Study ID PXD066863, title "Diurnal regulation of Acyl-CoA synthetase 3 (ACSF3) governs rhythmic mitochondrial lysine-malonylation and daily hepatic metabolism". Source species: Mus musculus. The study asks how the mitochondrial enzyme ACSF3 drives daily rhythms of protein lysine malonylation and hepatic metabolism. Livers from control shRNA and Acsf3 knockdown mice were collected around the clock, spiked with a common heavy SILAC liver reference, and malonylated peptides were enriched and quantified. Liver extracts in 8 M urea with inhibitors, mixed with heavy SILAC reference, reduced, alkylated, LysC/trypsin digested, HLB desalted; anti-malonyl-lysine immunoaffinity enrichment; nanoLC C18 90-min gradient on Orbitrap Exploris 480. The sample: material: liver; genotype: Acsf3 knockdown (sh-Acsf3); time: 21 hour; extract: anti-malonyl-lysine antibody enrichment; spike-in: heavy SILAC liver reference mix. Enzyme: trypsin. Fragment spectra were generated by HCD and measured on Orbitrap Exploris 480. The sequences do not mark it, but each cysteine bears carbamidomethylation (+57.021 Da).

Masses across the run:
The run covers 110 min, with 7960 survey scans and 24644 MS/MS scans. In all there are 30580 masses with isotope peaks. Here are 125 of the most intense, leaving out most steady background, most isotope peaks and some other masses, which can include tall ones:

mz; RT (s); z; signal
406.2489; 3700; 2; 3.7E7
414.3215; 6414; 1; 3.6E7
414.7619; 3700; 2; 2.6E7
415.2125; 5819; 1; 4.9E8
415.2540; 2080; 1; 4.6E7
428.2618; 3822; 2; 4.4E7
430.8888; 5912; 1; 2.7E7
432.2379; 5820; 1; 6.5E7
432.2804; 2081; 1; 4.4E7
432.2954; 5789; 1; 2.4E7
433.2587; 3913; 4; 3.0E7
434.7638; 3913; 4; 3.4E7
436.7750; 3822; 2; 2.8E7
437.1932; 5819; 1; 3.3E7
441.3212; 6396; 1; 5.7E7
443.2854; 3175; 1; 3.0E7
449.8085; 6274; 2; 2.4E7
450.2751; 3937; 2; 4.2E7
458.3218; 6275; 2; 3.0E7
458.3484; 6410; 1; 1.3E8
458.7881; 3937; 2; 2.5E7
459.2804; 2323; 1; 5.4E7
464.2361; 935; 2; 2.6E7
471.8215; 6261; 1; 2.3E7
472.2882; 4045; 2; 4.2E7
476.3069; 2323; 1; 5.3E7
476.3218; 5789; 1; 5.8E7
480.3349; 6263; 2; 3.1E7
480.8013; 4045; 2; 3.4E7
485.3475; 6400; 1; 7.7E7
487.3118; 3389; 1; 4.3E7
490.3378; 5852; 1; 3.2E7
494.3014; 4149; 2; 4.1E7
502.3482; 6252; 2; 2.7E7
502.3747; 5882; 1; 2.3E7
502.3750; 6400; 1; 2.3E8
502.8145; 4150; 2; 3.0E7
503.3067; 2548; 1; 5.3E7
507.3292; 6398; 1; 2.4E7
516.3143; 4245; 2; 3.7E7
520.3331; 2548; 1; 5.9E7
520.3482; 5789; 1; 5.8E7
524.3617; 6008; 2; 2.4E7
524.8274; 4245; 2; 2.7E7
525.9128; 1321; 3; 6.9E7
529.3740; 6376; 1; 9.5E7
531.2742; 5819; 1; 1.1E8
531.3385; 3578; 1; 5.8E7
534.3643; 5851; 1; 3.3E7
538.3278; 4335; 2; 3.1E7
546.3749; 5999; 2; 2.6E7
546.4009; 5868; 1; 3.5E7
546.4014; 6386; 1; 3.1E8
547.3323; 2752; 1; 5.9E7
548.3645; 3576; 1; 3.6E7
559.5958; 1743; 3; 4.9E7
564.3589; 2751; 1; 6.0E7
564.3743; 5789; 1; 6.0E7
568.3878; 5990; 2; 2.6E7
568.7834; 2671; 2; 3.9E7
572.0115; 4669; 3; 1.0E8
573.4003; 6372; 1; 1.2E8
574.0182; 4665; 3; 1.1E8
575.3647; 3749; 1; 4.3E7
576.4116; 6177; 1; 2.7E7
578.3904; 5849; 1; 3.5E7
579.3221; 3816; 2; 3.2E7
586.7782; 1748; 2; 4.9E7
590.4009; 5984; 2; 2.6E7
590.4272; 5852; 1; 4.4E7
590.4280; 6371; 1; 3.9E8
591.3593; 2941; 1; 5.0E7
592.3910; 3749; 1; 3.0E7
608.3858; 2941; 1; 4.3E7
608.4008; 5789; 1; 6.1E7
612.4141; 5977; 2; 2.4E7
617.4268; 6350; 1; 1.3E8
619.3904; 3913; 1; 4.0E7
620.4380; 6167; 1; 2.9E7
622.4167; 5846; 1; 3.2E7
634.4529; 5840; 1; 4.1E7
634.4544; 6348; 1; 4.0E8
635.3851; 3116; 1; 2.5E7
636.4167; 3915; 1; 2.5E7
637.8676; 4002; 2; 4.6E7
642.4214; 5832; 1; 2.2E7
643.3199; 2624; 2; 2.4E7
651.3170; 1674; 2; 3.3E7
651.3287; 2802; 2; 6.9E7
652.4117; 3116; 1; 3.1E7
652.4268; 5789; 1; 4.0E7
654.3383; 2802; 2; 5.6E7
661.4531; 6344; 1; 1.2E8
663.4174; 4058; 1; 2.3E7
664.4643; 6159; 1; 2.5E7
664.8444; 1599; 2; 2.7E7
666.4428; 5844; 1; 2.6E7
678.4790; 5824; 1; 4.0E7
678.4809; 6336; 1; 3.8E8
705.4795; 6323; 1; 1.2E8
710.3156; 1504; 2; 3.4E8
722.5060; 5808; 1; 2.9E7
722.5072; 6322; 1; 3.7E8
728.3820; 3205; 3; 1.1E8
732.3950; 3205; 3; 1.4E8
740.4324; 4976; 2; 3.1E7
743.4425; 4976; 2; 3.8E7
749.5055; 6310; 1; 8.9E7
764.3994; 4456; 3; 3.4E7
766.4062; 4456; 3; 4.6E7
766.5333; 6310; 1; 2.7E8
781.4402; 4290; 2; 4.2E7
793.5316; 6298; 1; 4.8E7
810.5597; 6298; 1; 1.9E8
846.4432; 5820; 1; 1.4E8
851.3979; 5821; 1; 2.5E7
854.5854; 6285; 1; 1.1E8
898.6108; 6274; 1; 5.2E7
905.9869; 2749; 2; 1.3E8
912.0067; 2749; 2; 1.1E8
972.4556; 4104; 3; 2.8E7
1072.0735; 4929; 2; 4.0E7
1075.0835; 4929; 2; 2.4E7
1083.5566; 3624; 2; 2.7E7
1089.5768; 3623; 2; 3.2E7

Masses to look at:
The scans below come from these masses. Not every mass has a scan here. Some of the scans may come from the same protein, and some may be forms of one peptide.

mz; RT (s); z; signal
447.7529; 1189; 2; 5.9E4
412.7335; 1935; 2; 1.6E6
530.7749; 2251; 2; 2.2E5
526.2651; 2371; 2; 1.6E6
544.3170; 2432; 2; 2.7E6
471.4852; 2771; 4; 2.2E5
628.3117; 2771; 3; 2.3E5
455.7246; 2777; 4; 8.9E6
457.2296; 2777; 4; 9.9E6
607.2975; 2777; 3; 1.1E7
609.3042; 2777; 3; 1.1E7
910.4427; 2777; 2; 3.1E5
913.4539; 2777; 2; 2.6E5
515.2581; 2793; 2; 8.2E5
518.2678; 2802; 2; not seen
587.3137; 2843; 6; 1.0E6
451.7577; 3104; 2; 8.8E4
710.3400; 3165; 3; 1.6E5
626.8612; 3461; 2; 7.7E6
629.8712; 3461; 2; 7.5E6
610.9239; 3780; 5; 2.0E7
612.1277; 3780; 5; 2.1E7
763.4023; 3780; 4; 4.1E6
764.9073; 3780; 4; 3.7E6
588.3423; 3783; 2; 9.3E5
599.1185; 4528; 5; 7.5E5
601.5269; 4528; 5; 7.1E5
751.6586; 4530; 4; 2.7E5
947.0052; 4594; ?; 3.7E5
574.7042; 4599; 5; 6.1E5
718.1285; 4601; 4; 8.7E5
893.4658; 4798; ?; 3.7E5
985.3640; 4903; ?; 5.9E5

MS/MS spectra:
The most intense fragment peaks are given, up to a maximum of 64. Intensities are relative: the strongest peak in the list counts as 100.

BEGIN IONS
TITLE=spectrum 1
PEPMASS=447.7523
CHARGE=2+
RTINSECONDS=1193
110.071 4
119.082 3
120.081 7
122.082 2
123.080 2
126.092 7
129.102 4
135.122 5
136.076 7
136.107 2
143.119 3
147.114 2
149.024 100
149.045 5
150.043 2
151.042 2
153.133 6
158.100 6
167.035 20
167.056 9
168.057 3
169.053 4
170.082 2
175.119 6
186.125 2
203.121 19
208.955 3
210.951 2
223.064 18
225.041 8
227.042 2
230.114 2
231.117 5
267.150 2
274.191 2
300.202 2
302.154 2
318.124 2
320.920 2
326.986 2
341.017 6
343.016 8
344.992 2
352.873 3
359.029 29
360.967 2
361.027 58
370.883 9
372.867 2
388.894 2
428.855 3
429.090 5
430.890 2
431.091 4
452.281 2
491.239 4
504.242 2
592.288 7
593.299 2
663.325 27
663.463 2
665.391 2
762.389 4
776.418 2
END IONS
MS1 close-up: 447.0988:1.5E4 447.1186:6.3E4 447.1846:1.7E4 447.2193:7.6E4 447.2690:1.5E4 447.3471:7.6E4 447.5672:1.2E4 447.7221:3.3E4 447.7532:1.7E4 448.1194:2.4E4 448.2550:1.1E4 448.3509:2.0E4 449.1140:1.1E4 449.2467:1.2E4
Ion assignments: no ion series assigned
Ranking: unassigned

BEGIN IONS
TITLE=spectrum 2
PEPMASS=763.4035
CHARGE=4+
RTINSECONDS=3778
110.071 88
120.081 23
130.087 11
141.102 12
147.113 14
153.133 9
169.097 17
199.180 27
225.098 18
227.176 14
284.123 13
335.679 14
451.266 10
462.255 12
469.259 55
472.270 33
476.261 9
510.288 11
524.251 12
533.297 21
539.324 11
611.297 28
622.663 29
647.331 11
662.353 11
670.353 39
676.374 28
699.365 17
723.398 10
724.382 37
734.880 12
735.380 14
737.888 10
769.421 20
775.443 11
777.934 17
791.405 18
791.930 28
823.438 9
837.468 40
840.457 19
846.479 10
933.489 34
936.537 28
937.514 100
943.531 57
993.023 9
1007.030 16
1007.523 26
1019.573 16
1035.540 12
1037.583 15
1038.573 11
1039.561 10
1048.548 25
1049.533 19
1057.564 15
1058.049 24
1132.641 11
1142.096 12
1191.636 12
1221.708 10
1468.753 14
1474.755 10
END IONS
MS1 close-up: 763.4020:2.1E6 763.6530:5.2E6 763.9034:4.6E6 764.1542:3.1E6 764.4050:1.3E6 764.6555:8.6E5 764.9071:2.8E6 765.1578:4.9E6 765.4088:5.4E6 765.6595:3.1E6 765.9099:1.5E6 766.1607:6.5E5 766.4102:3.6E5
Ion assignments: 147.113 is y1, 462.255 is y4, 533.297 is y5, 670.353 is y6, 335.679 is y6++, 769.421 is y7, 840.457 is y8, 937.514 is y9, 469.259 is y9++, 1038.573 is y10, 1468.753 is y14, 734.880 is y14++, 1007.523 is y19++, 1058.049 is y20++, 227.176 is b2, 451.266 is b4, 611.297 is b5, 724.382 is b6, 837.468 is b7, 936.537 is b8, 1037.583 is b9, 1221.708 is b11, 723.398 is b13++, 791.930 is b14++, 933.489 is b17++, 622.663 is b17+++, 1007.030 is b18++, 1057.564 is b19++, 130.087 is y1-NH3, 823.438 is y8-NH3, 1049.533 is y20-NH3++, 1019.573 is b9-H2O, 510.288 is b9-H2O++, 1132.641 is b10-H2O, 1048.548 is b19-H2O++, 199.180 is a2, 141.102 is PA-CO internal, 169.097 is PA internal, 225.098 is SH internal, 284.123 is PAD internal, 476.261 is PAVHA internal, 110.071 is imm(H), 120.081 is imm(F), 735.380 is y14++ isotope
Ranking:
1) LLSHCLLVTLASHHPADFTPAVHASLDK (very strong, 99%)
Source protein: Hemoglobin subunit alpha (Hba, P01942) (or a close relative)

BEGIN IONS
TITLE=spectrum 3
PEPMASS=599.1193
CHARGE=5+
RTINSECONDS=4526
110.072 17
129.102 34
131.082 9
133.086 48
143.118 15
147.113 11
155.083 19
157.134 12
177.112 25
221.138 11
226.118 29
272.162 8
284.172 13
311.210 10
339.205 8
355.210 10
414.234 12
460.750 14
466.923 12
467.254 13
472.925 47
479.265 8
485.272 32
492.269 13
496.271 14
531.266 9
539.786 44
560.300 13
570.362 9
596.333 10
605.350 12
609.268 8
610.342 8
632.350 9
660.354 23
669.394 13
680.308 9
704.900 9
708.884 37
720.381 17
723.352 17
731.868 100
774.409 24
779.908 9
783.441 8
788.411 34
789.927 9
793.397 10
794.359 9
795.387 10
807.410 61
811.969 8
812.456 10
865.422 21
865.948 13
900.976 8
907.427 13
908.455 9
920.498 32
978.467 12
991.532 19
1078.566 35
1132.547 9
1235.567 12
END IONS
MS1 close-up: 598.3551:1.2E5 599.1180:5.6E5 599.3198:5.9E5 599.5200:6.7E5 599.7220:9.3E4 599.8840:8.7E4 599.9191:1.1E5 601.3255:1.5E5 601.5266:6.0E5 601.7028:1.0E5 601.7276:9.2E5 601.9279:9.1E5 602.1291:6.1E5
Ion assignments: 147.113 is y1, 284.172 is y2, 355.210 is y3, 492.269 is y4, 605.350 is y5, 720.381 is y6, 807.410 is y7, 920.498 is y8, 460.750 is y8++, 991.532 is y9, 496.271 is y9++, 1078.566 is y10, 539.786 is y10++, 596.333 is y11++, 660.354 is y13++, 708.884 is y14++, 472.925 is y14+++, 414.234 is b4, 485.272 is b5, 669.394 is b7, 783.441 is b8, 560.300 is b12++, 731.868 is b15++, 788.411 is b16++, 129.102 is y1-H2O, 723.352 is b15-NH3++, 155.083 is PG internal, 226.118 is PGA internal, 272.162 is ALS internal, 339.205 is LPGA internal, 110.072 is imm(H)
Ranking:
1) KVADALANAAGHLDDLPGALSALSDLHAHK (very strong, 99%)
Source protein: a variant or close relative of Hemoglobin subunit alpha (Hba, P01942)

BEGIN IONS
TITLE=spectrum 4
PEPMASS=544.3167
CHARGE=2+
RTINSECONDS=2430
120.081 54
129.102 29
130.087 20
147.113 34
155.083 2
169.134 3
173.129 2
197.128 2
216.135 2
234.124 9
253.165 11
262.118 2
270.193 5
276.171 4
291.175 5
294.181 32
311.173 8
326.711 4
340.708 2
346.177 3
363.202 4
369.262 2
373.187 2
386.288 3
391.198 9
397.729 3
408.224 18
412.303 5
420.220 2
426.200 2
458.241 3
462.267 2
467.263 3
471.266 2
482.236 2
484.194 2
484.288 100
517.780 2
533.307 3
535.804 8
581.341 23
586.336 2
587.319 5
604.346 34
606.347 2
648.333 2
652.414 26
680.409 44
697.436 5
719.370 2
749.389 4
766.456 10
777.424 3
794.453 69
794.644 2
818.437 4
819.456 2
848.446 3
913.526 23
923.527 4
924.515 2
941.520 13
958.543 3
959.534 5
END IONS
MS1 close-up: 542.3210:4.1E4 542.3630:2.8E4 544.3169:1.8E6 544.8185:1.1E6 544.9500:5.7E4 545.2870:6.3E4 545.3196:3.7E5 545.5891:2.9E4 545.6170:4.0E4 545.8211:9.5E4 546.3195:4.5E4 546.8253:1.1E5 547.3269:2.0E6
Ion assignments: 147.113 is y1, 294.181 is y2, 408.224 is y3, 604.346 is y5, 719.370 is y6, 818.437 is y7, 270.193 is b2, 369.262 is b3, 484.288 is b4, 581.341 is b5, 291.175 is b5++, 680.409 is b6, 340.708 is b6++, 794.453 is b7, 397.729 is b7++, 941.520 is b8, 471.266 is b8++, 129.102 is y1-H2O, 130.087 is y1-NH3, 276.171 is y2-H2O, 391.198 is y3-NH3, 587.319 is y5-NH3, 253.165 is b2-NH3, 467.263 is b4-NH3, 777.424 is b7-NH3, 652.414 is a6, 766.456 is a7, 913.526 is a8, 535.804 is precursor-NH3++, 169.134 is PV-CO internal, 197.128 is PV internal, 234.124 is NF-CO internal, 262.118 is NF internal, 311.173 is PVN internal, 426.200 is DPVN internal, 458.241 is PVNF internal, 120.081 is imm(F)
Ranking:
1) LRVDPVNFK (very strong, 99%)
Source protein: Hemoglobin subunit alpha (Hba, P01942) (or a close relative)

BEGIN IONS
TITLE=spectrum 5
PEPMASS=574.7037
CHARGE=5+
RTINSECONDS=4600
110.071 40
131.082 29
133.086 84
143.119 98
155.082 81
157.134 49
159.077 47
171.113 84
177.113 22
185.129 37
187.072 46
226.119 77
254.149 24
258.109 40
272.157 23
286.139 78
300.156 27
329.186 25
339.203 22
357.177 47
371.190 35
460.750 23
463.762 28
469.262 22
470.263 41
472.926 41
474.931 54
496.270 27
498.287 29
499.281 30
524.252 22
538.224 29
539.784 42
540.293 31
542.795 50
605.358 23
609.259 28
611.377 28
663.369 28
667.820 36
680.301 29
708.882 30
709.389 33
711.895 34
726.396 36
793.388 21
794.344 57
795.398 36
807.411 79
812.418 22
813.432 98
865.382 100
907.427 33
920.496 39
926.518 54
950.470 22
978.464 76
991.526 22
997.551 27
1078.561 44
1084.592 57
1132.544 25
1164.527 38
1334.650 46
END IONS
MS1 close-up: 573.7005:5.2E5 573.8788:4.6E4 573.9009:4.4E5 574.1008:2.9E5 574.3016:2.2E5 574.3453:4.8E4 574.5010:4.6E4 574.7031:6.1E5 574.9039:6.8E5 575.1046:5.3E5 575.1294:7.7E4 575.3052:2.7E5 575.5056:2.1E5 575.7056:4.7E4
Ion assignments: 498.287 is y4, 611.377 is y5, 726.396 is y6, 813.432 is y7, 926.518 is y8, 463.762 is y8++, 997.551 is y9, 499.281 is y9++, 1084.592 is y10, 542.795 is y10++, 663.369 is y13++, 711.895 is y14++, 474.931 is y14+++, 171.113 is b2, 286.139 is b3, 357.177 is b4, 470.263 is b5, 1334.650 is b14, 667.820 is b14++, 143.119 is a2, 226.119 is PGA internal, 258.109 is ADA internal, 300.156 is DAL internal, 339.203 is LPGA internal, 371.190 is ADAL internal, 110.071 is imm(H)
Ranking:
1) VADALANAAGHLDDLPGALSALSDLHAHK[Label:13C(6)] (very strong, 99%)
Source protein: a variant or close relative of Hemoglobin subunit alpha (Hba, P01942)

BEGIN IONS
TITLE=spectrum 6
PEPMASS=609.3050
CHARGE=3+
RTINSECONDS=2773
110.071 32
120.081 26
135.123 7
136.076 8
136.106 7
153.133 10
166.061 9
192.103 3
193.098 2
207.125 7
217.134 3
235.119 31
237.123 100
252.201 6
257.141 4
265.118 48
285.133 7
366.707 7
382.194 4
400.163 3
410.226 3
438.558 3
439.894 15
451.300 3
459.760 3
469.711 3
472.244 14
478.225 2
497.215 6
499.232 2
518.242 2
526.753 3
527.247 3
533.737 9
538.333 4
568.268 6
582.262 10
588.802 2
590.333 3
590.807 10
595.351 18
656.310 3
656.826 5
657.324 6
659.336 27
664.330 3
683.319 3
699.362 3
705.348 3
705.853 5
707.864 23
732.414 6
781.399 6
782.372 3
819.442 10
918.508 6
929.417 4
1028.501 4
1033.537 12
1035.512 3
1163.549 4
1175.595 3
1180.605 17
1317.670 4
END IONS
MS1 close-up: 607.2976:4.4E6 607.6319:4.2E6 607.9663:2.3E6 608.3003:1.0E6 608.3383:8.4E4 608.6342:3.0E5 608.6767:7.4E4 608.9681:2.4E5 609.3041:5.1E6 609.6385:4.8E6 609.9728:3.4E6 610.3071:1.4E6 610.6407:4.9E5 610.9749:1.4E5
Ion assignments: 153.133 is y1, 252.201 is y2, 451.300 is y4, 538.333 is y5, 595.351 is y6, 732.414 is y7, 366.707 is y7++, 819.442 is y8, 410.226 is y8++, 918.508 is y9, 459.760 is y9++, 1033.537 is y10, 1180.605 is y11, 590.807 is y11++, 1317.670 is y12, 659.336 is y12++, 707.864 is y13++, 472.244 is y13+++, 781.399 is y14++, 265.118 is b2, 135.123 is y1-H2O, 136.106 is y1-NH3, 237.123 is a2, 207.125 is PH-CO internal, 235.119 is PH internal, 257.141 is HF-CO internal, 285.133 is HF internal, 400.163 is HFD internal, 497.215 is PHFD internal, 499.232 is HFDV internal, 683.319 is PHFDVS internal, 110.071 is imm(H), 120.081 is imm(F), 136.076 is imm(Y)
Ranking:
1) TYFPHFDVSHGSAQVK[Label:13C(6)] (very strong, 99%)
Source protein: Hemoglobin subunit alpha (Hba, P01942) (or a close relative)

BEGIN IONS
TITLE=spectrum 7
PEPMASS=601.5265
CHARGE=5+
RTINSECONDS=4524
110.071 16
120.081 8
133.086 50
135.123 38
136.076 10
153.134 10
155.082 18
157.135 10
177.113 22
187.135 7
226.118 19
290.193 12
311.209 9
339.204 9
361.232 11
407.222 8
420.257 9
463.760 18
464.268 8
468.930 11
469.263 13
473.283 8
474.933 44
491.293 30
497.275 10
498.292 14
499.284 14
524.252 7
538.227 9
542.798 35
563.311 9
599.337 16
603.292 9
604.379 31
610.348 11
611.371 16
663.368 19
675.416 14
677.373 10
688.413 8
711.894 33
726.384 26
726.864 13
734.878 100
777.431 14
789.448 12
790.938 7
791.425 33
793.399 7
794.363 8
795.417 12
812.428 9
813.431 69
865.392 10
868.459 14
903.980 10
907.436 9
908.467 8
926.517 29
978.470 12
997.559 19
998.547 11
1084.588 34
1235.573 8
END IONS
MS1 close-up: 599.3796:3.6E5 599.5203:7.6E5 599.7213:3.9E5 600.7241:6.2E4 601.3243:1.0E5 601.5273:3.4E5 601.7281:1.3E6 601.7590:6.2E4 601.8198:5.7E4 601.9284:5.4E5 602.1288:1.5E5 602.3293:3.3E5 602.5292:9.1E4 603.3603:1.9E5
Relative to scan 5, the neutral mass is about 134.11 Da heavier. Recurring here: that scan's y8++, y9, y9++, y10, y10++, y13++, y14++ and y14+++. Moved by the same mass, divided by the ion's charge: scan 5's b3 to 420.257 (b4 here), b4 to 491.293 (b5 here), b5 to 604.379 (b6 here), b14++ to 734.878 (b15++ here).
Ion assignments: 153.134 is y1, 290.193 is y2, 361.232 is y3, 498.292 is y4, 611.371 is y5, 813.431 is y7, 407.222 is y7++, 926.517 is y8, 463.760 is y8++, 997.559 is y9, 499.284 is y9++, 1084.588 is y10, 542.798 is y10++, 599.337 is y11++, 663.368 is y13++, 711.894 is y14++, 474.933 is y14+++, 420.257 is b4, 491.293 is b5, 604.379 is b6, 675.416 is b7, 789.448 is b8, 563.311 is b12++, 677.373 is b14++, 734.878 is b15++, 791.425 is b16++, 868.459 is b18++, 903.980 is b19++, 135.123 is y1-H2O, 795.417 is y7-H2O, 473.283 is b5-H2O, 155.082 is PG internal, 226.118 is PGA internal, 339.204 is LPGA internal, 497.275 is PGALSA internal, 110.071 is imm(H)
Ranking:
1) K[Label:13C(6)]VADALANAAGHLDDLPGALSALSDLHAHK[Label:13C(6)] (very strong, 99%)
Source protein: a variant or close relative of Hemoglobin subunit alpha (Hba, P01942)

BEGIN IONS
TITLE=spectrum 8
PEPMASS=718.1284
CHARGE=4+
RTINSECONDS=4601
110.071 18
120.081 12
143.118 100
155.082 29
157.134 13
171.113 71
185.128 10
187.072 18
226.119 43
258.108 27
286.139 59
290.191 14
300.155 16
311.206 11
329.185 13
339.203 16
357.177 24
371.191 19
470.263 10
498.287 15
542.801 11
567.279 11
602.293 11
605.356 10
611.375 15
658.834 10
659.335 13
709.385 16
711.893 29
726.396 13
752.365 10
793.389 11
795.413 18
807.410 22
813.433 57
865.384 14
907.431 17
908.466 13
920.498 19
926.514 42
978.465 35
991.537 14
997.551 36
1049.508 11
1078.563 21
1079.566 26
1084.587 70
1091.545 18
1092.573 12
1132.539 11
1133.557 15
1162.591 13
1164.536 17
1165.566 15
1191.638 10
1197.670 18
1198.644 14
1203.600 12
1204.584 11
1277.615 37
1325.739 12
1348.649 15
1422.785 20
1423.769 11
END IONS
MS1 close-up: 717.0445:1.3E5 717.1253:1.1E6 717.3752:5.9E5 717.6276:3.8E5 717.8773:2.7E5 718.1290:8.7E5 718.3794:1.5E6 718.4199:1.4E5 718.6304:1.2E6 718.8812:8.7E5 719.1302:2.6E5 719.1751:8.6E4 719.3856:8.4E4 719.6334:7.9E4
Same neutral mass as scan 5, at another charge and at about the same time. Recurring here: scan 5's y5, y6, y7, y8, y9, y10, y10++ and y14++.
Ion assignments: 290.191 is y2, 498.287 is y4, 611.375 is y5, 726.396 is y6, 813.433 is y7, 926.514 is y8, 997.551 is y9, 1084.587 is y10, 542.801 is y10++, 1197.670 is y11, 1325.739 is y13, 1422.785 is y14, 711.893 is y14++, 171.113 is b2, 286.139 is b3, 357.177 is b4, 470.263 is b5, 709.385 is y6-NH3, 795.413 is y7-H2O, 1191.638 is y24-H2O++, 143.118 is a2, 329.185 is a4, 155.082 is PG internal, 157.134 is AL-CO internal, 185.128 is AL internal, 187.072 is AD internal, 226.119 is PGA internal, 258.108 is ADA internal, 300.155 is DAL internal, 339.203 is LPGA internal, 371.191 is ADAL internal, 110.071 is imm(H)
Ranking:
1) VADALANAAGHLDDLPGALSALSDLHAHK[Label:13C(6)] (very strong, 99%)
Source protein: a variant or close relative of Hemoglobin subunit alpha (Hba, P01942)

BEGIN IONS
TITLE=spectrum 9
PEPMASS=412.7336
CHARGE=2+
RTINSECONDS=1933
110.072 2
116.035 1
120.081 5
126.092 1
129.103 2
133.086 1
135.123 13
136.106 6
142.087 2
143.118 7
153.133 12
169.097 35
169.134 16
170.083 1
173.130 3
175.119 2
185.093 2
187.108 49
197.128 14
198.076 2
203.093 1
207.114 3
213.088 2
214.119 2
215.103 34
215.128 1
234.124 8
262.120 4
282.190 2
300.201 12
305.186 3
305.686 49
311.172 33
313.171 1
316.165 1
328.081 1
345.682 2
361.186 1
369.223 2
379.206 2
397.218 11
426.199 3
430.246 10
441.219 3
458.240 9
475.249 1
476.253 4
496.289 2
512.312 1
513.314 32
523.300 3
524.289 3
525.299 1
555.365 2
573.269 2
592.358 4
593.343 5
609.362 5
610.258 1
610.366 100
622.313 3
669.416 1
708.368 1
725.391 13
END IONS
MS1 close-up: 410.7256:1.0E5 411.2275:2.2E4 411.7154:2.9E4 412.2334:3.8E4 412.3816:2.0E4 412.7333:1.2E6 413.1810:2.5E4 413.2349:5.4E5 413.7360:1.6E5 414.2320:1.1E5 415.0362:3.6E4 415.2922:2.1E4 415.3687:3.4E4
Ion assignments: 153.133 is y1, 300.201 is y2, 513.314 is y4, 610.366 is y5, 305.686 is y5++, 725.391 is y6, 215.103 is b2, 135.123 is y1-H2O, 136.106 is y1-NH3, 282.190 is y2-H2O, 397.218 is y3-NH3, 496.289 is y4-NH3, 593.343 is y5-NH3, 708.368 is y6-NH3, 187.108 is a2, 169.134 is PV-CO internal, 185.093 is DP-CO internal, 197.128 is PV internal, 213.088 is DP internal, 214.119 is VN internal, 234.124 is NF-CO internal, 262.120 is NF internal, 311.172 is PVN internal, 361.186 is VNF internal, 426.199 is DPVN internal, 458.240 is PVNF internal, 120.081 is imm(F)
Ranking:
1) VDPVNFK[Label:13C(6)] (very strong, 99%)
Source protein: Hemoglobin subunit alpha (Hba, P01942) (or a close relative)

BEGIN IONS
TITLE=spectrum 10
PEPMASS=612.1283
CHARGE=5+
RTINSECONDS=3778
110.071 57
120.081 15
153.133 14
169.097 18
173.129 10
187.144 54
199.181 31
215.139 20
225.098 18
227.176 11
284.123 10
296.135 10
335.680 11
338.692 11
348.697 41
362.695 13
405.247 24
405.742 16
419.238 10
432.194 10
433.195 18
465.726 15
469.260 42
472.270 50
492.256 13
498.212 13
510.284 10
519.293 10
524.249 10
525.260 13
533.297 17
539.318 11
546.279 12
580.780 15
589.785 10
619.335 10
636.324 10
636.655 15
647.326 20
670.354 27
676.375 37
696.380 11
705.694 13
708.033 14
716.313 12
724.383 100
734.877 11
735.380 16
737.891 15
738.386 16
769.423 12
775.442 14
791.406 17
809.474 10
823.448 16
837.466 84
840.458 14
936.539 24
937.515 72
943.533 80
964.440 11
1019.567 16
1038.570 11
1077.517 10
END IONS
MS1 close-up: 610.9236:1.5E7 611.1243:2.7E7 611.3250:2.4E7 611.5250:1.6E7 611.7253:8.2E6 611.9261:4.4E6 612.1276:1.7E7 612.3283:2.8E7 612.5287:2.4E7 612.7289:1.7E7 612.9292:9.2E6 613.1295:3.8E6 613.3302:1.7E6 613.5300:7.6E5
Against scan 2, the neutral mass is about 6.02 Da heavier. Recurring here: scan 2's b2, b6, b7 and b8. Moved by the same mass, divided by the ion's charge: scan 2's y1 to 153.133, y5 to 539.318, y6 to 676.375, y6++ to 338.692, y7 to 775.442.
Ion assignments: 153.133 is y1, 539.318 is y5, 676.375 is y6, 338.692 is y6++, 775.442 is y7, 943.533 is y9, 472.270 is y9++, 737.891 is y14++, 492.256 is y14+++, 636.324 is y18+++, 227.176 is b2, 724.383 is b6, 362.695 is b6++, 837.466 is b7, 419.238 is b7++, 936.539 is b8, 519.293 is b9++, 840.458 is b15++, 1019.567 is b9-H2O, 199.181 is a2, 809.474 is a7, 169.097 is PA internal, 187.144 is TL-CO internal, 215.139 is TL internal, 225.098 is SH internal, 284.123 is PAD internal, 296.135 is ASH internal, 433.195 is ASHH internal, 498.212 is LSHC internal, 110.071 is imm(H), 120.081 is imm(F), 636.655 is y18+++ isotope, 738.386 is y14++ isotope
Ranking:
1) LLSHCLLVTLASHHPADFTPAVHASLDK[Label:13C(6)] (strong, 90%)
Source protein: Hemoglobin subunit alpha (Hba, P01942) (or a close relative)

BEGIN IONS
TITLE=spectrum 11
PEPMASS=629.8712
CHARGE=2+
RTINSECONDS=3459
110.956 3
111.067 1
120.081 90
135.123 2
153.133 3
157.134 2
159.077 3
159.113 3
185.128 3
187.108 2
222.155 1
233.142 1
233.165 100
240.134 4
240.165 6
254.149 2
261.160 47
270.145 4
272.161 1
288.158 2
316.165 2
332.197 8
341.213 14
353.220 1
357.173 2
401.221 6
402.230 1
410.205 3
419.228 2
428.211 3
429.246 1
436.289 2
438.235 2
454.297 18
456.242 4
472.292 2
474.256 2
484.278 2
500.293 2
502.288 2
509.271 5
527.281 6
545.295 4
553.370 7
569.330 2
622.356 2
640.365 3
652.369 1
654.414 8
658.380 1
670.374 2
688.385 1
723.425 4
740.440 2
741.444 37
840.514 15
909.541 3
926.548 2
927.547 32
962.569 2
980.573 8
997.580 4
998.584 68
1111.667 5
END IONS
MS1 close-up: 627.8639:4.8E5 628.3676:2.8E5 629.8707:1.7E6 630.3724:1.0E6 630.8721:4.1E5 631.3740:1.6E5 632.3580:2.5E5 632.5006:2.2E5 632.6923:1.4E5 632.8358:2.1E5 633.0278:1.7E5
Ion assignments: 153.133 is y1, 240.165 is y2, 341.213 is y3, 454.297 is y4, 553.370 is y5, 654.414 is y6, 741.444 is y7, 840.514 is y8, 927.547 is y9, 998.584 is y10, 1111.667 is y11, 261.160 is b2, 332.197 is b3, 419.228 is b4, 135.123 is y1-H2O, 222.155 is y2-H2O, 436.289 is y4-H2O, 909.541 is y9-H2O, 980.573 is y10-H2O, 401.221 is b4-H2O, 233.165 is a2, 157.134 is LA-CO internal, 159.077 is AS internal, 159.113 is SV-CO internal, 185.128 is LA internal, 187.108 is SV internal, 254.149 is LAS-H2O internal, 270.145 is VST-H2O internal, 272.161 is LAS internal, 288.158 is VST internal, 120.081 is imm(F)
Ranking:
1) FLASVSTVLTSK[Label:13C(6)] (weak, 50%)
2) FIASVSTVLTSK[Label:13C(6)] (weak, 50%)
Source protein: Hemoglobin subunit alpha (Hba, P01942) (or a close relative)

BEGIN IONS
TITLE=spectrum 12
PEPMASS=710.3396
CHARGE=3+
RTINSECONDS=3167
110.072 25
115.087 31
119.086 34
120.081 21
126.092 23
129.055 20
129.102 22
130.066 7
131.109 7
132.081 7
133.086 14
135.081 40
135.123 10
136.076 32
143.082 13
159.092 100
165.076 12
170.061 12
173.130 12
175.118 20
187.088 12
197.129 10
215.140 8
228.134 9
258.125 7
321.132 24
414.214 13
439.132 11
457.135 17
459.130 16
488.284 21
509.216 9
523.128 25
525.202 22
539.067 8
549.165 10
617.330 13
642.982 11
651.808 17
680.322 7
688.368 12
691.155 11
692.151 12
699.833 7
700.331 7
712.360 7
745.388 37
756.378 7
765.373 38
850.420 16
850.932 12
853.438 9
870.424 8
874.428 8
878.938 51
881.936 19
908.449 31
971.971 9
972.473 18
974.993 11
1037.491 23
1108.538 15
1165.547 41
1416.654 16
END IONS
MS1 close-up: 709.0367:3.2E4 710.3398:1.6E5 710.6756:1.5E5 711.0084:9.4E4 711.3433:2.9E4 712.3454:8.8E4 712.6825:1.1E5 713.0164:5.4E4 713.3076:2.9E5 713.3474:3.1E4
Ion assignments: 175.118 is y1, 488.284 is y4, 617.330 is y5, 688.368 is y6, 745.388 is y7, 908.449 is y8, 1037.491 is y9, 1108.538 is y10, 1165.547 is y11, 651.808 is y12++, 680.322 is y13++, 1416.654 is y14, 765.373 is y15++, 143.082 is b2, 414.214 is b8++, 699.833 is y14-H2O++, 756.378 is y15-H2O++, 115.087 is a2, 228.134 is IGG internal, 258.125 is AW internal, 110.072 is imm(H), 136.076 is imm(Y), 159.092 is imm(W), 700.331 is y14-H2O++ isotope
Ranking:
1) AAWGK[Malonyl]IGGHGAEYGAEALER (very strong, 99%)
Source protein: Hemoglobin subunit alpha (Hba, P01942) (or a close relative)

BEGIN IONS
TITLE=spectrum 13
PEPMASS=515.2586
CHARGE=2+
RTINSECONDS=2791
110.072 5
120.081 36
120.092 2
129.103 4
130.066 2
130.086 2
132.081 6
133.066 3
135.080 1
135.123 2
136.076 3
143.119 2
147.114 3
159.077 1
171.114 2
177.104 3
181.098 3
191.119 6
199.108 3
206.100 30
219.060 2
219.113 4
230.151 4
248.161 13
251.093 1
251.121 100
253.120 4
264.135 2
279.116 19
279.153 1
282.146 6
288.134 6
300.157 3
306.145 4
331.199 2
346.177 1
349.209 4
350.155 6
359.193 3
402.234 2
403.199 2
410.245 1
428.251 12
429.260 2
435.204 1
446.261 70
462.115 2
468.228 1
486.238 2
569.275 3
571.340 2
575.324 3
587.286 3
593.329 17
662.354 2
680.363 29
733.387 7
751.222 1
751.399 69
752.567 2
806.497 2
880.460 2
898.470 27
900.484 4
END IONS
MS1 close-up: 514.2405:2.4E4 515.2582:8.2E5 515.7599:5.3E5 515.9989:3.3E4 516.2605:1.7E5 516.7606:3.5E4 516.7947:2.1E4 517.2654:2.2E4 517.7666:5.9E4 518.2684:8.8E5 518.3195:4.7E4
Ion assignments: 147.114 is y1, 248.161 is y2, 349.209 is y3, 446.261 is y4, 593.329 is y5, 680.363 is y6, 751.399 is y7, 898.470 is y8, 279.116 is b2, 350.155 is b3, 129.103 is y1-H2O, 130.086 is y1-NH3, 230.151 is y2-H2O, 331.199 is y3-H2O, 428.251 is y4-H2O, 575.324 is y5-H2O, 662.354 is y6-H2O, 733.387 is y7-H2O, 880.460 is y8-H2O, 251.121 is a2, 159.077 is AS internal, 171.114 is PT-CO internal, 181.098 is PT-H2O internal, 191.119 is FA-CO internal, 199.108 is PT internal, 219.113 is FA internal, 282.146 is PTT-H2O internal, 288.134 is FAS-H2O internal, 300.157 is PTT internal, 306.145 is FAS internal, 346.177 is FPT internal, 403.199 is ASFP internal, 120.081 is imm(F)
Ranking:
1) MFASFPTTK (very strong, 99%)
Source protein: Hemoglobin subunit alpha (Hba, P01942) (or a close relative)

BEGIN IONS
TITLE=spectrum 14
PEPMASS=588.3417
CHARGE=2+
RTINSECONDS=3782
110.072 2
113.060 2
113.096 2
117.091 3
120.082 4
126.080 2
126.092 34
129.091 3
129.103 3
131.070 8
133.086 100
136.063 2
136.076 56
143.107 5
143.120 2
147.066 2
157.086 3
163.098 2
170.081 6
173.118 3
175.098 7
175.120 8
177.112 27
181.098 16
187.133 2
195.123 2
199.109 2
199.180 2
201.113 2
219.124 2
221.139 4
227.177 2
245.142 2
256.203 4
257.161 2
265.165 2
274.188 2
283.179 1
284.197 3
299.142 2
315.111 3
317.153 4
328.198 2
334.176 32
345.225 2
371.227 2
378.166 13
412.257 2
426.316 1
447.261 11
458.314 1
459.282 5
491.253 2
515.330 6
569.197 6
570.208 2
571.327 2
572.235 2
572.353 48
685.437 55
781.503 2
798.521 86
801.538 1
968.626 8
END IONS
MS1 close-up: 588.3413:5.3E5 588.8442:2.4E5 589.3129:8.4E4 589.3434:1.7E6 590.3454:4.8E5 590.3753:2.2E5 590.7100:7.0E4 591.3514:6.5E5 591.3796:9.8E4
Ion assignments: 175.120 is y1, 274.188 is y2, 345.225 is y3, 458.314 is y4, 515.330 is y5, 572.353 is y6, 685.437 is y7, 798.521 is y8, 378.166 is b2, 491.253 is b3, 257.161 is y2-NH3, 328.198 is y3-NH3, 199.180 is LL-CO internal, 227.177 is LL internal, 284.197 is LLG internal, 136.076 is imm(Y)
Ranking:
1) YK[Malonyl]LLGGLAVR (very strong, 99%)
Source protein: Small ribosomal subunit protein uS3 (Rps3, P62908)

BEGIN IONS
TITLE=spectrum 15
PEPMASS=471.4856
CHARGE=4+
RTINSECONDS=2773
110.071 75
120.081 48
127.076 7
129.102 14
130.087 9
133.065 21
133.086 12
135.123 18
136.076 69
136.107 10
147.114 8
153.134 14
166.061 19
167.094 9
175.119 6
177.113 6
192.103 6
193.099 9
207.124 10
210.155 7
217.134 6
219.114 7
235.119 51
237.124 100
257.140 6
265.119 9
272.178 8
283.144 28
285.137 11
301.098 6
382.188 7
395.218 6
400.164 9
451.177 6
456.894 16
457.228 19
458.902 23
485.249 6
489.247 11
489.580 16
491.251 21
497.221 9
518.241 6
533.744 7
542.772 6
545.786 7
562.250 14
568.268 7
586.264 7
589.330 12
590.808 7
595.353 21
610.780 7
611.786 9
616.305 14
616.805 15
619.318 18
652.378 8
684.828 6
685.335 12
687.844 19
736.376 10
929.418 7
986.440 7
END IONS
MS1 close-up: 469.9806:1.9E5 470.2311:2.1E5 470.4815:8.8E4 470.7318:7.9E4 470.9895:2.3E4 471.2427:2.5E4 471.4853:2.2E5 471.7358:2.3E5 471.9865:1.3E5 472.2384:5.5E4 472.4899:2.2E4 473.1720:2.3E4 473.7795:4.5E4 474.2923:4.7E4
Relative to scan 6, the neutral mass is about 57.02 Da heavier. The peaks in common include scan 6's b2. Moved by the same mass, divided by the ion's charge: scan 6's y1 to 210.155 (y2 here), y5 to 595.353 (y6 here), y6 to 652.378 (y7 here), y7++ to 395.218 (y8++ here), y11++ to 619.318 (y12++ here).
Ion assignments: 210.155 is y2, 595.353 is y6, 652.378 is y7, 395.218 is y8++, 545.786 is y11++, 619.318 is y12++, 687.844 is y13++, 458.902 is y13+++, 736.376 is y14++, 491.251 is y14+++, 265.119 is b2, 237.124 is a2, 207.124 is PH-CO internal, 235.119 is PH internal, 257.140 is HF-CO internal, 285.137 is HF internal, 382.188 is FPH internal, 400.164 is HFD internal, 110.071 is imm(H), 120.081 is imm(F), 136.076 is imm(Y)
Ranking:
1) TYFPHFDVSHGSAQVK[Label:13C(6)]G (very strong, 99%)
Source protein: Hemoglobin subunit alpha (Hba, P01942) (or a close relative)

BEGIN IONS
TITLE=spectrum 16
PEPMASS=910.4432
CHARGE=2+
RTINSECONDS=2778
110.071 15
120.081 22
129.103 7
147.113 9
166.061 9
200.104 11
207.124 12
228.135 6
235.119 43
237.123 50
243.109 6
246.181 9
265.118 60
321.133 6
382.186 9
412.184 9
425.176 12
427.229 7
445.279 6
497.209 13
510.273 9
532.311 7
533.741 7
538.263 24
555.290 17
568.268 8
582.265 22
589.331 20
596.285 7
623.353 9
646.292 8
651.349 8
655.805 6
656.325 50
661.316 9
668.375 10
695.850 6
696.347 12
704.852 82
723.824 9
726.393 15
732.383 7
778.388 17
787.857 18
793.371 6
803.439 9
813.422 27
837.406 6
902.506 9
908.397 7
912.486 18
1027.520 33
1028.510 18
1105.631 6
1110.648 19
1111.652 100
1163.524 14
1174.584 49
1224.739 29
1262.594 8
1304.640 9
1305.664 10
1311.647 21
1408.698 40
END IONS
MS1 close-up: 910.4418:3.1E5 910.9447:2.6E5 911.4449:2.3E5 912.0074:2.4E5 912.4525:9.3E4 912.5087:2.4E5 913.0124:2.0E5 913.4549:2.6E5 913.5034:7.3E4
Compared with scan 6, this peptide measures about 6.02 Da lighter. The peaks in common include scan 6's b2. Moved by the same mass: that scan's y1 to 147.113, y2 to 246.181, y4 to 445.279, y5 to 532.311, y6 to 589.331.
Ion assignments: 147.113 is y1, 246.181 is y2, 445.279 is y4, 532.311 is y5, 589.331 is y6, 726.393 is y7, 813.422 is y8, 912.486 is y9, 1027.520 is y10, 1174.584 is y11, 1311.647 is y12, 656.325 is y12++, 1408.698 is y13, 704.852 is y13++, 778.388 is y14++, 265.118 is b2, 412.184 is b3, 646.292 is b5, 793.371 is b6, 908.397 is b7, 723.824 is b13++, 787.857 is b14++, 129.103 is y1-H2O, 695.850 is y13-H2O++, 696.347 is y13-NH3++, 237.123 is a2, 200.104 is AQ internal, 207.124 is PH-CO internal, 228.135 is QV internal, 235.119 is PH internal, 382.186 is FPH internal, 596.285 is PHFDV internal, 110.071 is imm(H), 120.081 is imm(F)
Ranking:
1) TYFPHFDVSHGSAQVK (very strong, 99%)
Source protein: Hemoglobin subunit alpha (Hba, P01942) (or a close relative)

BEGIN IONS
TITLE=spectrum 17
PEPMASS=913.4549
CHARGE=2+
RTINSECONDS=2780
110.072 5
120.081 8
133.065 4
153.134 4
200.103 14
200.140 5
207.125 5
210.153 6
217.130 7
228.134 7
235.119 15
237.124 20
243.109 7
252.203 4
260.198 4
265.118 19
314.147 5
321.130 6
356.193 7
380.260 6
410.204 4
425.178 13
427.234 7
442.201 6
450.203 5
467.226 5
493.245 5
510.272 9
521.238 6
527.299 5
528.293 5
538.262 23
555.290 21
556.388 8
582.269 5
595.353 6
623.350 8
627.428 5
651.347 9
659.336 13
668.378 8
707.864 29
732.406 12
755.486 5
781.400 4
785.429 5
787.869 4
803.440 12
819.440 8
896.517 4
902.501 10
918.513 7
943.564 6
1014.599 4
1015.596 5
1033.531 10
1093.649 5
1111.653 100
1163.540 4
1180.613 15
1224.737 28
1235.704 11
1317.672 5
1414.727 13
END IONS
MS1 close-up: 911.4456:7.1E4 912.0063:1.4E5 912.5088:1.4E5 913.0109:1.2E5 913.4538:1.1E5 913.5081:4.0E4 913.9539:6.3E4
The same neutral mass as scan 6, in a different charge state and at about the same time. Shared peaks include scan 6's y8, y9, y10, y11, y12, y12++, y13++ and y14++.
Ion assignments: 153.134 is y1, 252.203 is y2, 380.260 is y3, 595.353 is y6, 732.406 is y7, 819.440 is y8, 918.513 is y9, 1033.531 is y10, 1180.613 is y11, 1317.672 is y12, 659.336 is y12++, 1414.727 is y13, 707.864 is y13++, 781.400 is y14++, 265.118 is b2, 787.869 is b14++, 237.124 is a2, 110.072 is imm(H), 120.081 is imm(F)
Ranking:
1) TYFPHFDVSHGSAQVK[Label:13C(6)] (very strong, 99%)
Source protein: Hemoglobin subunit alpha (Hba, P01942) (or a close relative)

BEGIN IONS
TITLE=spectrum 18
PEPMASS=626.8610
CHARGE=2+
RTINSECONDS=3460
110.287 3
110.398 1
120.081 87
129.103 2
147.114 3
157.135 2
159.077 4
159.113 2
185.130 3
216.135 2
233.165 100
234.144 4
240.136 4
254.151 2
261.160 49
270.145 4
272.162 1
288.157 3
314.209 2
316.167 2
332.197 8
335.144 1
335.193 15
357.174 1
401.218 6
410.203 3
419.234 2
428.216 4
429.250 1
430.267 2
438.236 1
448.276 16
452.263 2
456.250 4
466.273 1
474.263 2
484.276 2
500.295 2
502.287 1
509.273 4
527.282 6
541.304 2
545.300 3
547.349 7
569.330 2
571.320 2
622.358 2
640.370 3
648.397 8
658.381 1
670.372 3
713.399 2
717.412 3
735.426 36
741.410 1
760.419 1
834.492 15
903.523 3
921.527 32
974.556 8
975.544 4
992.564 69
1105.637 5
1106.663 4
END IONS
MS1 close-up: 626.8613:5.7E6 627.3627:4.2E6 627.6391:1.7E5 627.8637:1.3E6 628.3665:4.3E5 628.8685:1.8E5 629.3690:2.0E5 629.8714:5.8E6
Ion assignments: 147.114 is y1, 234.144 is y2, 335.193 is y3, 448.276 is y4, 547.349 is y5, 648.397 is y6, 735.426 is y7, 834.492 is y8, 921.527 is y9, 992.564 is y10, 1105.637 is y11, 261.160 is b2, 332.197 is b3, 419.234 is b4, 129.103 is y1-H2O, 216.135 is y2-H2O, 430.267 is y4-H2O, 717.412 is y7-H2O, 903.523 is y9-H2O, 452.263 is y9-H2O++, 974.556 is y10-H2O, 975.544 is y10-NH3, 401.218 is b4-H2O, 500.295 is b5-H2O, 233.165 is a2, 157.135 is LA-CO internal, 159.077 is AS internal, 185.130 is LA internal, 254.151 is LAS-H2O internal, 270.145 is VST-H2O internal, 272.162 is LAS internal, 288.157 is VST internal, 314.209 is TVL internal, 120.081 is imm(F)
Ranking:
1) FLASVSTVLTSK (weak, 50%)
2) FIASVSTVLTSK (weak, 50%)
Source protein: Hemoglobin subunit alpha (Hba, P01942) (or a close relative)

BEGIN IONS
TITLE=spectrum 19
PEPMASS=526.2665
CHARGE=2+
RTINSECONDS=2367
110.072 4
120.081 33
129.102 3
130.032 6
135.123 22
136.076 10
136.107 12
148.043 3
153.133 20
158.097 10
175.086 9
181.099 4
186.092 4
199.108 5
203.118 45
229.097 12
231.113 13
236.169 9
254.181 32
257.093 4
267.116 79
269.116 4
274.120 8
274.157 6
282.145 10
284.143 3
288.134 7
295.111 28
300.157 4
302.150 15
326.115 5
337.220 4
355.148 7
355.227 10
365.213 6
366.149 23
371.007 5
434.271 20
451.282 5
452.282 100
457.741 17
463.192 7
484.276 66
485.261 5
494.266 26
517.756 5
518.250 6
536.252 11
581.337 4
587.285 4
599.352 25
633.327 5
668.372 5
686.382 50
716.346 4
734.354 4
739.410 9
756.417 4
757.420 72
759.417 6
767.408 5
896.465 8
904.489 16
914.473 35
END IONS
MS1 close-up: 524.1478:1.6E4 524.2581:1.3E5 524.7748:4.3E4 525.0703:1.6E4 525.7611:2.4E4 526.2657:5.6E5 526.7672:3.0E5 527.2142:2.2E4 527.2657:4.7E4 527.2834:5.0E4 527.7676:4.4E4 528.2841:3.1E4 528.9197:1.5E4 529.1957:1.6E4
Ion assignments: 153.133 is y1, 254.181 is y2, 355.227 is y3, 452.282 is y4, 599.352 is y5, 686.382 is y6, 757.420 is y7, 904.489 is y8, 295.111 is b2, 366.149 is b3, 135.123 is y1-H2O, 136.107 is y1-NH3, 236.169 is y2-H2O, 337.220 is y3-H2O, 434.271 is y4-H2O, 581.337 is y5-H2O, 668.372 is y6-H2O, 739.410 is y7-H2O, 231.113 is b2-CH4SO, 302.150 is b3-CH4SO, 536.252 is b5-CH4SO, 734.354 is b7-CH4SO, 267.116 is a2, 494.266 is precursor-CH4SO++, 517.756 is precursor-NH3++, 181.099 is PT-H2O internal, 199.108 is PT internal, 282.145 is PTT-H2O internal, 300.157 is PTT internal, 120.081 is imm(F)
Ranking:
1) M[Oxidation]FASFPTTK[Label:13C(6)] (very strong, 99%)
Source protein: Hemoglobin subunit alpha (Hba, P01942) (or a close relative)

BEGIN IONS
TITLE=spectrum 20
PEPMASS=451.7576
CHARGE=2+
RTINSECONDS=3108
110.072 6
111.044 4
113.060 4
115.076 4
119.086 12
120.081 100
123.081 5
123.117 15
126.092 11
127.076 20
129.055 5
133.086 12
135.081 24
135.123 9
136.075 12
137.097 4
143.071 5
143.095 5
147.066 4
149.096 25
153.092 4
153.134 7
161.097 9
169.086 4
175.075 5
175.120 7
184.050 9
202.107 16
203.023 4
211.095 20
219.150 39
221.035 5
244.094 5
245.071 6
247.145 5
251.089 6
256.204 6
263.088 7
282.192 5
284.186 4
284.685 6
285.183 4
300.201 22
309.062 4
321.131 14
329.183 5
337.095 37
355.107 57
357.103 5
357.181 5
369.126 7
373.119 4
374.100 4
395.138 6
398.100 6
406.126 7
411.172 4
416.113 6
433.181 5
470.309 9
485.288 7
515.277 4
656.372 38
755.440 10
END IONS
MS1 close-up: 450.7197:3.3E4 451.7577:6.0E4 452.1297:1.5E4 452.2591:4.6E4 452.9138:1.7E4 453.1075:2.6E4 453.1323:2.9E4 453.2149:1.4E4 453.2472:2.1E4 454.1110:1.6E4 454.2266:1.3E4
Ion assignments: 153.134 is y1, 300.201 is y2, 470.309 is y4, 656.372 is y6, 755.440 is y7, 247.145 is b2, 135.123 is y1-H2O, 282.192 is y2-H2O, 219.150 is a2, 244.094 is ADG internal, 357.181 is ADGI internal, 120.081 is imm(F)
Ranking:
1) FVADGIFK[Label:13C(6)] (very strong, 99%)
Source protein: Small ribosomal subunit protein uS3 (Rps3, P62908)

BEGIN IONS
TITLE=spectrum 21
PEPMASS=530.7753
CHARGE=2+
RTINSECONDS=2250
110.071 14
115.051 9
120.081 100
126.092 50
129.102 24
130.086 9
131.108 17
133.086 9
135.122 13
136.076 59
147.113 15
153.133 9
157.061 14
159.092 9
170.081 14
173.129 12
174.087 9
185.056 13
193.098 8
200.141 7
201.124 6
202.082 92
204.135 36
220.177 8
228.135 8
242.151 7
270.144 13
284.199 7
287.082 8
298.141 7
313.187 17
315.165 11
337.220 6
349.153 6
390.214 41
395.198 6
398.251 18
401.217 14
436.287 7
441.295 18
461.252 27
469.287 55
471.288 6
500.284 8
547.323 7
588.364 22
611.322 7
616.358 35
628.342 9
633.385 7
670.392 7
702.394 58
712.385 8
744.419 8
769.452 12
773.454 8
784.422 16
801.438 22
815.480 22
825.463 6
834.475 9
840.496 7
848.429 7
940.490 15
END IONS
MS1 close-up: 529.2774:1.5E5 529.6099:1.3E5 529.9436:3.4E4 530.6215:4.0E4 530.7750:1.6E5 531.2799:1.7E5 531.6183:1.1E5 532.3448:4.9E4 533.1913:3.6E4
Ion assignments: 147.113 is y1, 204.135 is y2, 390.214 is y3, 461.252 is y4, 202.082 is b2, 315.165 is b3, 129.102 is y1-H2O, 130.086 is y1-NH3, 185.056 is b2-NH3, 298.141 is b3-NH3, 174.087 is a2, 159.092 is imm(W)
Ranking:
1) SNIK[Malonyl]AAWGK (very strong, 99%)
Source protein: Hemoglobin subunit alpha (Hba, P01942) (or a close relative)

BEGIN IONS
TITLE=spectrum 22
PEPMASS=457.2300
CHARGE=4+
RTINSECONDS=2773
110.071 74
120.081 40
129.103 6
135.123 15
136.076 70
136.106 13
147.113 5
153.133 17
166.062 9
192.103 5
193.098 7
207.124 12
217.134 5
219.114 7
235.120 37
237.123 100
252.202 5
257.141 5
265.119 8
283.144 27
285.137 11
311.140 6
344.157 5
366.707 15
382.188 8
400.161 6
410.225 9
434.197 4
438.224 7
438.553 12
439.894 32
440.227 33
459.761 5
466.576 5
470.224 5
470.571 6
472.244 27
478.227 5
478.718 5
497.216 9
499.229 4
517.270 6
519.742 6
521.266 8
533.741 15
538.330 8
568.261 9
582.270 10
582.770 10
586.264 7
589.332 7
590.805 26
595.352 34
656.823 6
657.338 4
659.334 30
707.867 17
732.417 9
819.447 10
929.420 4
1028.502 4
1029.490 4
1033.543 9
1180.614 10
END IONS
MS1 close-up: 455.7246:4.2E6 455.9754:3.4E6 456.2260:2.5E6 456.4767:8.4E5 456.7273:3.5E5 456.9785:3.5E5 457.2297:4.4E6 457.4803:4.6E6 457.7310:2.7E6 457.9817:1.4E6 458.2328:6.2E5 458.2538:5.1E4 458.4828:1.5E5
The same neutral mass as scan 6, at another charge and at about the same time. Recurring here: scan 6's y8++, y9++, y10, y11, y11++, y12++, y13++ and y13+++.
Ion assignments: 153.133 is y1, 252.202 is y2, 538.330 is y5, 595.352 is y6, 732.417 is y7, 366.707 is y7++, 819.447 is y8, 410.225 is y8++, 459.761 is y9++, 1033.543 is y10, 517.270 is y10++, 1180.614 is y11, 590.805 is y11++, 659.334 is y12++, 439.894 is y12+++, 707.867 is y13++, 472.244 is y13+++, 521.266 is y14+++, 265.119 is b2, 135.123 is y1-H2O, 136.106 is y1-NH3, 237.123 is a2, 207.124 is PH-CO internal, 235.120 is PH internal, 257.141 is HF-CO internal, 283.144 is YF-CO internal, 285.137 is HF internal, 311.140 is YF internal, 344.157 is GSAQ internal, 382.188 is FPH internal, 400.161 is HFD internal, 497.216 is PHFD internal, 499.229 is HFDV internal, 110.071 is imm(H), 120.081 is imm(F), 136.076 is imm(Y), 440.227 is y12+++ isotope
Ranking:
1) TYFPHFDVSHGSAQVK[Label:13C(6)] (very strong, 99%)
Source protein: Hemoglobin subunit alpha (Hba, P01942) (or a close relative)

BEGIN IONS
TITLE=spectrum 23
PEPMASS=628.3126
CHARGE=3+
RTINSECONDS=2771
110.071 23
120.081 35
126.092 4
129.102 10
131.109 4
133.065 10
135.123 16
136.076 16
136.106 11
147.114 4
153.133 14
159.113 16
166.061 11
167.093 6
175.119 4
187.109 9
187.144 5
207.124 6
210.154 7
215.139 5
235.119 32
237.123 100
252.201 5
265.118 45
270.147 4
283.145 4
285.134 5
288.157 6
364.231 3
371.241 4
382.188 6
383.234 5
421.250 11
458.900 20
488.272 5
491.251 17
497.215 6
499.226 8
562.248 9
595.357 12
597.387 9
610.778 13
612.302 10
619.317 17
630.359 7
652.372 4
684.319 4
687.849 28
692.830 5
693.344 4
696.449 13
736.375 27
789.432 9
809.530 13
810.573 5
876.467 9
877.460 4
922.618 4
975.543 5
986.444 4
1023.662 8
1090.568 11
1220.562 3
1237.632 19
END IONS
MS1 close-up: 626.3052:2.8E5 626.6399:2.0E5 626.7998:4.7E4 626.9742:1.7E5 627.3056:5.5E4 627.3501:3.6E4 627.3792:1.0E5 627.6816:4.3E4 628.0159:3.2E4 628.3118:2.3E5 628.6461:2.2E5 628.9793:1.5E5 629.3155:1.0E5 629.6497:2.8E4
The same neutral mass as scan 15, in a different charge state and at about the same time. The peaks in common include that scan's b2, y2, y6, y7, y12++, y13++, y14++ and y14+++.
Ion assignments: 210.154 is y2, 595.357 is y6, 652.372 is y7, 789.432 is y8, 876.467 is y9, 975.543 is y10, 488.272 is y10++, 1090.568 is y11, 1237.632 is y12, 619.317 is y12++, 687.849 is y13++, 736.375 is y14++, 491.251 is y14+++, 265.118 is b2, 237.123 is a2, 159.113 is VS-CO internal, 187.109 is VS internal, 207.124 is PH-CO internal, 235.119 is PH internal, 285.134 is HF internal, 382.188 is FPH internal, 497.215 is PHFD internal, 110.071 is imm(H), 120.081 is imm(F), 136.076 is imm(Y)
Ranking:
1) TYFPHFDVSHGSAQVK[Label:13C(6)]G (very strong, 99%)
Source protein: Hemoglobin subunit alpha (Hba, P01942) (or a close relative)

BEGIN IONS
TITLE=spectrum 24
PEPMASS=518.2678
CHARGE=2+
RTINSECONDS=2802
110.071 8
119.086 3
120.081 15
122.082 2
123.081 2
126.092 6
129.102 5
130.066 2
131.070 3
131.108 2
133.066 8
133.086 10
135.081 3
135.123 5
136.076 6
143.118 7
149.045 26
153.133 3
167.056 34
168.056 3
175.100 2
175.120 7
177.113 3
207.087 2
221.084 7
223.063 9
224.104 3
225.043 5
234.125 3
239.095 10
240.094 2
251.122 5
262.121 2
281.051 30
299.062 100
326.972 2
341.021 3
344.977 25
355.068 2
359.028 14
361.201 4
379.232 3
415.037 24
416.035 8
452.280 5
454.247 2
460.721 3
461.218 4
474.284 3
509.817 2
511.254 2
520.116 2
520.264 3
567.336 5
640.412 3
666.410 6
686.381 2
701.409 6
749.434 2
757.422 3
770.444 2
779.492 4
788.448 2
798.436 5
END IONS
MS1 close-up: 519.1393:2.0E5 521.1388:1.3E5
Compared with scan 13, the neutral mass is about 6.02 Da heavier. Moved by the same mass: scan 13's y1 to 153.133, y4 to 452.280, y6 to 686.381, y7 to 757.422.
Ion assignments: 153.133 is y1, 452.280 is y4, 686.381 is y6, 757.422 is y7, 135.123 is y1-H2O, 251.122 is a2, 120.081 is imm(F)
Ranking:
1) MFASFPTTK[Label:13C(6)] (weak, 60%)
2) another sequence or form (weak, 40%)
Source protein: Hemoglobin subunit alpha (Hba, P01942) (or a close relative), if the peptide is right

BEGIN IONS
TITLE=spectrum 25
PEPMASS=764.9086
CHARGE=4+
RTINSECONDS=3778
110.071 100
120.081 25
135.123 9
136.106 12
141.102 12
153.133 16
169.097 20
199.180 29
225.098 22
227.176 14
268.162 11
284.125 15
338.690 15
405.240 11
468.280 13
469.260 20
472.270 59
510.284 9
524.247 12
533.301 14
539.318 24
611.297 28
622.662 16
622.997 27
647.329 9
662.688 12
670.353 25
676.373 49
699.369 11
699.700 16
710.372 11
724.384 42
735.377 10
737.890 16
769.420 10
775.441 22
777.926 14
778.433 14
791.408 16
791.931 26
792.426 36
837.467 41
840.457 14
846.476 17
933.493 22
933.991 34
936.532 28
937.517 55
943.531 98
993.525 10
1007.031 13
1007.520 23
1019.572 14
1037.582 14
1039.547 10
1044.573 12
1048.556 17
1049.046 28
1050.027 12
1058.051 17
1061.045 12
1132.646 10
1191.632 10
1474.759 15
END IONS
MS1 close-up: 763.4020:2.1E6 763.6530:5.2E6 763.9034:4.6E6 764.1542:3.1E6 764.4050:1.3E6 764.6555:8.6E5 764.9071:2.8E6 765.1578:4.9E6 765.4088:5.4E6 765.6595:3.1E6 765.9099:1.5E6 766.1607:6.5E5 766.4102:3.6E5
The same neutral mass as scan 10, in a different charge state and at about the same time. Recurring here: that scan's y1, y5, y6, y6++, y7, y9, y9++ and y14++.
Ion assignments: 153.133 is y1, 268.162 is y2, 468.280 is y4, 539.318 is y5, 676.373 is y6, 338.690 is y6++, 775.441 is y7, 846.476 is y8, 943.531 is y9, 472.270 is y9++, 1044.573 is y10, 1474.759 is y14, 737.890 is y14++, 1061.045 is y20++, 227.176 is b2, 611.297 is b5, 724.384 is b6, 837.467 is b7, 936.532 is b8, 1037.582 is b9, 791.931 is b14++, 840.457 is b15++, 933.493 is b17++, 622.662 is b17+++, 1007.031 is b18++, 135.123 is y1-H2O, 136.106 is y1-NH3, 1019.572 is b9-H2O, 510.284 is b9-H2O++, 1132.646 is b10-H2O, 1048.556 is b19-H2O++, 199.180 is a2, 141.102 is PA-CO internal, 169.097 is PA internal, 225.098 is SH internal, 284.125 is PAD internal, 110.071 is imm(H), 120.081 is imm(F), 622.997 is b17+++ isotope, 792.426 is b14++ isotope, 933.991 is b17++ isotope
Ranking:
1) LLSHCLLVTLASHHPADFTPAVHASLDK[Label:13C(6)] (very strong, 99%)
Source protein: Hemoglobin subunit alpha (Hba, P01942) (or a close relative)

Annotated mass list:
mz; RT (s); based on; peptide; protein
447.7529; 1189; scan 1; not assigned; -
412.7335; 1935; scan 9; VDPVNFK[Label:13C(6)]; Hba (or a close relative)
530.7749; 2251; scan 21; SNIK[Malonyl]AAWGK; Hba (or a close relative)
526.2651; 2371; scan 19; M[Oxidation]FASFPTTK[Label:13C(6)]; Hba (or a close relative)
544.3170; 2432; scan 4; LRVDPVNFK; Hba (or a close relative)
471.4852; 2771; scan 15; TYFPHFDVSHGSAQVK[Label:13C(6)]G; Hba (or a close relative)
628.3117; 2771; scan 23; TYFPHFDVSHGSAQVK[Label:13C(6)]G; Hba (or a close relative)
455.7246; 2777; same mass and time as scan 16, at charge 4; TYFPHFDVSHGSAQVK; Hba (or a close relative)
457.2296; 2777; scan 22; TYFPHFDVSHGSAQVK[Label:13C(6)]; Hba (or a close relative)
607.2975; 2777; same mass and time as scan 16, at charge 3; TYFPHFDVSHGSAQVK; Hba (or a close relative)
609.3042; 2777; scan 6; TYFPHFDVSHGSAQVK[Label:13C(6)]; Hba (or a close relative)
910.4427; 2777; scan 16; TYFPHFDVSHGSAQVK; Hba (or a close relative)
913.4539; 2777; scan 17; TYFPHFDVSHGSAQVK[Label:13C(6)]; Hba (or a close relative)
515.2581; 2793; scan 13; MFASFPTTK; Hba (or a close relative)
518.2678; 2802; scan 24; MFASFPTTK[Label:13C(6)] (uncertain); Hba (or a close relative), if the peptide is right
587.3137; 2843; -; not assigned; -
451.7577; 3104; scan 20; FVADGIFK[Label:13C(6)]; Rps3
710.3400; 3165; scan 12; AAWGK[Malonyl]IGGHGAEYGAEALER; Hba (or a close relative)
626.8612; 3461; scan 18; FLASVSTVLTSK (I or L uncertain); Hba (or a close relative)
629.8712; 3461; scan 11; FLASVSTVLTSK[Label:13C(6)] (I or L uncertain); Hba (or a close relative)
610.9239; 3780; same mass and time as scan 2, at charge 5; LLSHCLLVTLASHHPADFTPAVHASLDK; Hba (or a close relative)
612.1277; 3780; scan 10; LLSHCLLVTLASHHPADFTPAVHASLDK[Label:13C(6)]; Hba (or a close relative)
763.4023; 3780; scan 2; LLSHCLLVTLASHHPADFTPAVHASLDK; Hba (or a close relative)
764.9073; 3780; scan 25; LLSHCLLVTLASHHPADFTPAVHASLDK[Label:13C(6)]; Hba (or a close relative)
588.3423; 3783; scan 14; YK[Malonyl]LLGGLAVR; Rps3
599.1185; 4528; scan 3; KVADALANAAGHLDDLPGALSALSDLHAHK; a variant or close relative of Hba
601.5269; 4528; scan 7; K[Label:13C(6)]VADALANAAGHLDDLPGALSALSDLHAHK[Label:13C(6)]; a variant or close relative of Hba
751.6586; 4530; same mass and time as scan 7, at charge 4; K[Label:13C(6)]VADALANAAGHLDDLPGALSALSDLHAHK[Label:13C(6)]; a variant or close relative of Hba
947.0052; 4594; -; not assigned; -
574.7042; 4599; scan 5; VADALANAAGHLDDLPGALSALSDLHAHK[Label:13C(6)]; a variant or close relative of Hba
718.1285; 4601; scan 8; VADALANAAGHLDDLPGALSALSDLHAHK[Label:13C(6)]; a variant or close relative of Hba
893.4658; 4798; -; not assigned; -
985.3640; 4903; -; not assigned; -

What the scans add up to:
- Scans 2, 3, 4, 5, 6, 7, 8, 9, 10, 11, 12, 13, 15, 16, 17, 18, 19, 21, 22, 23 and 25: 11 peptides of Hemoglobin subunit alpha (Hba, P01942) or of its close relatives. Scan 24 may belong here too.
- Scans 14 and 20: 2 peptides of Small ribosomal subunit protein uS3 (Rps3, P62908). These scans cover residues 11-18 and 107-116 of its 243 residues.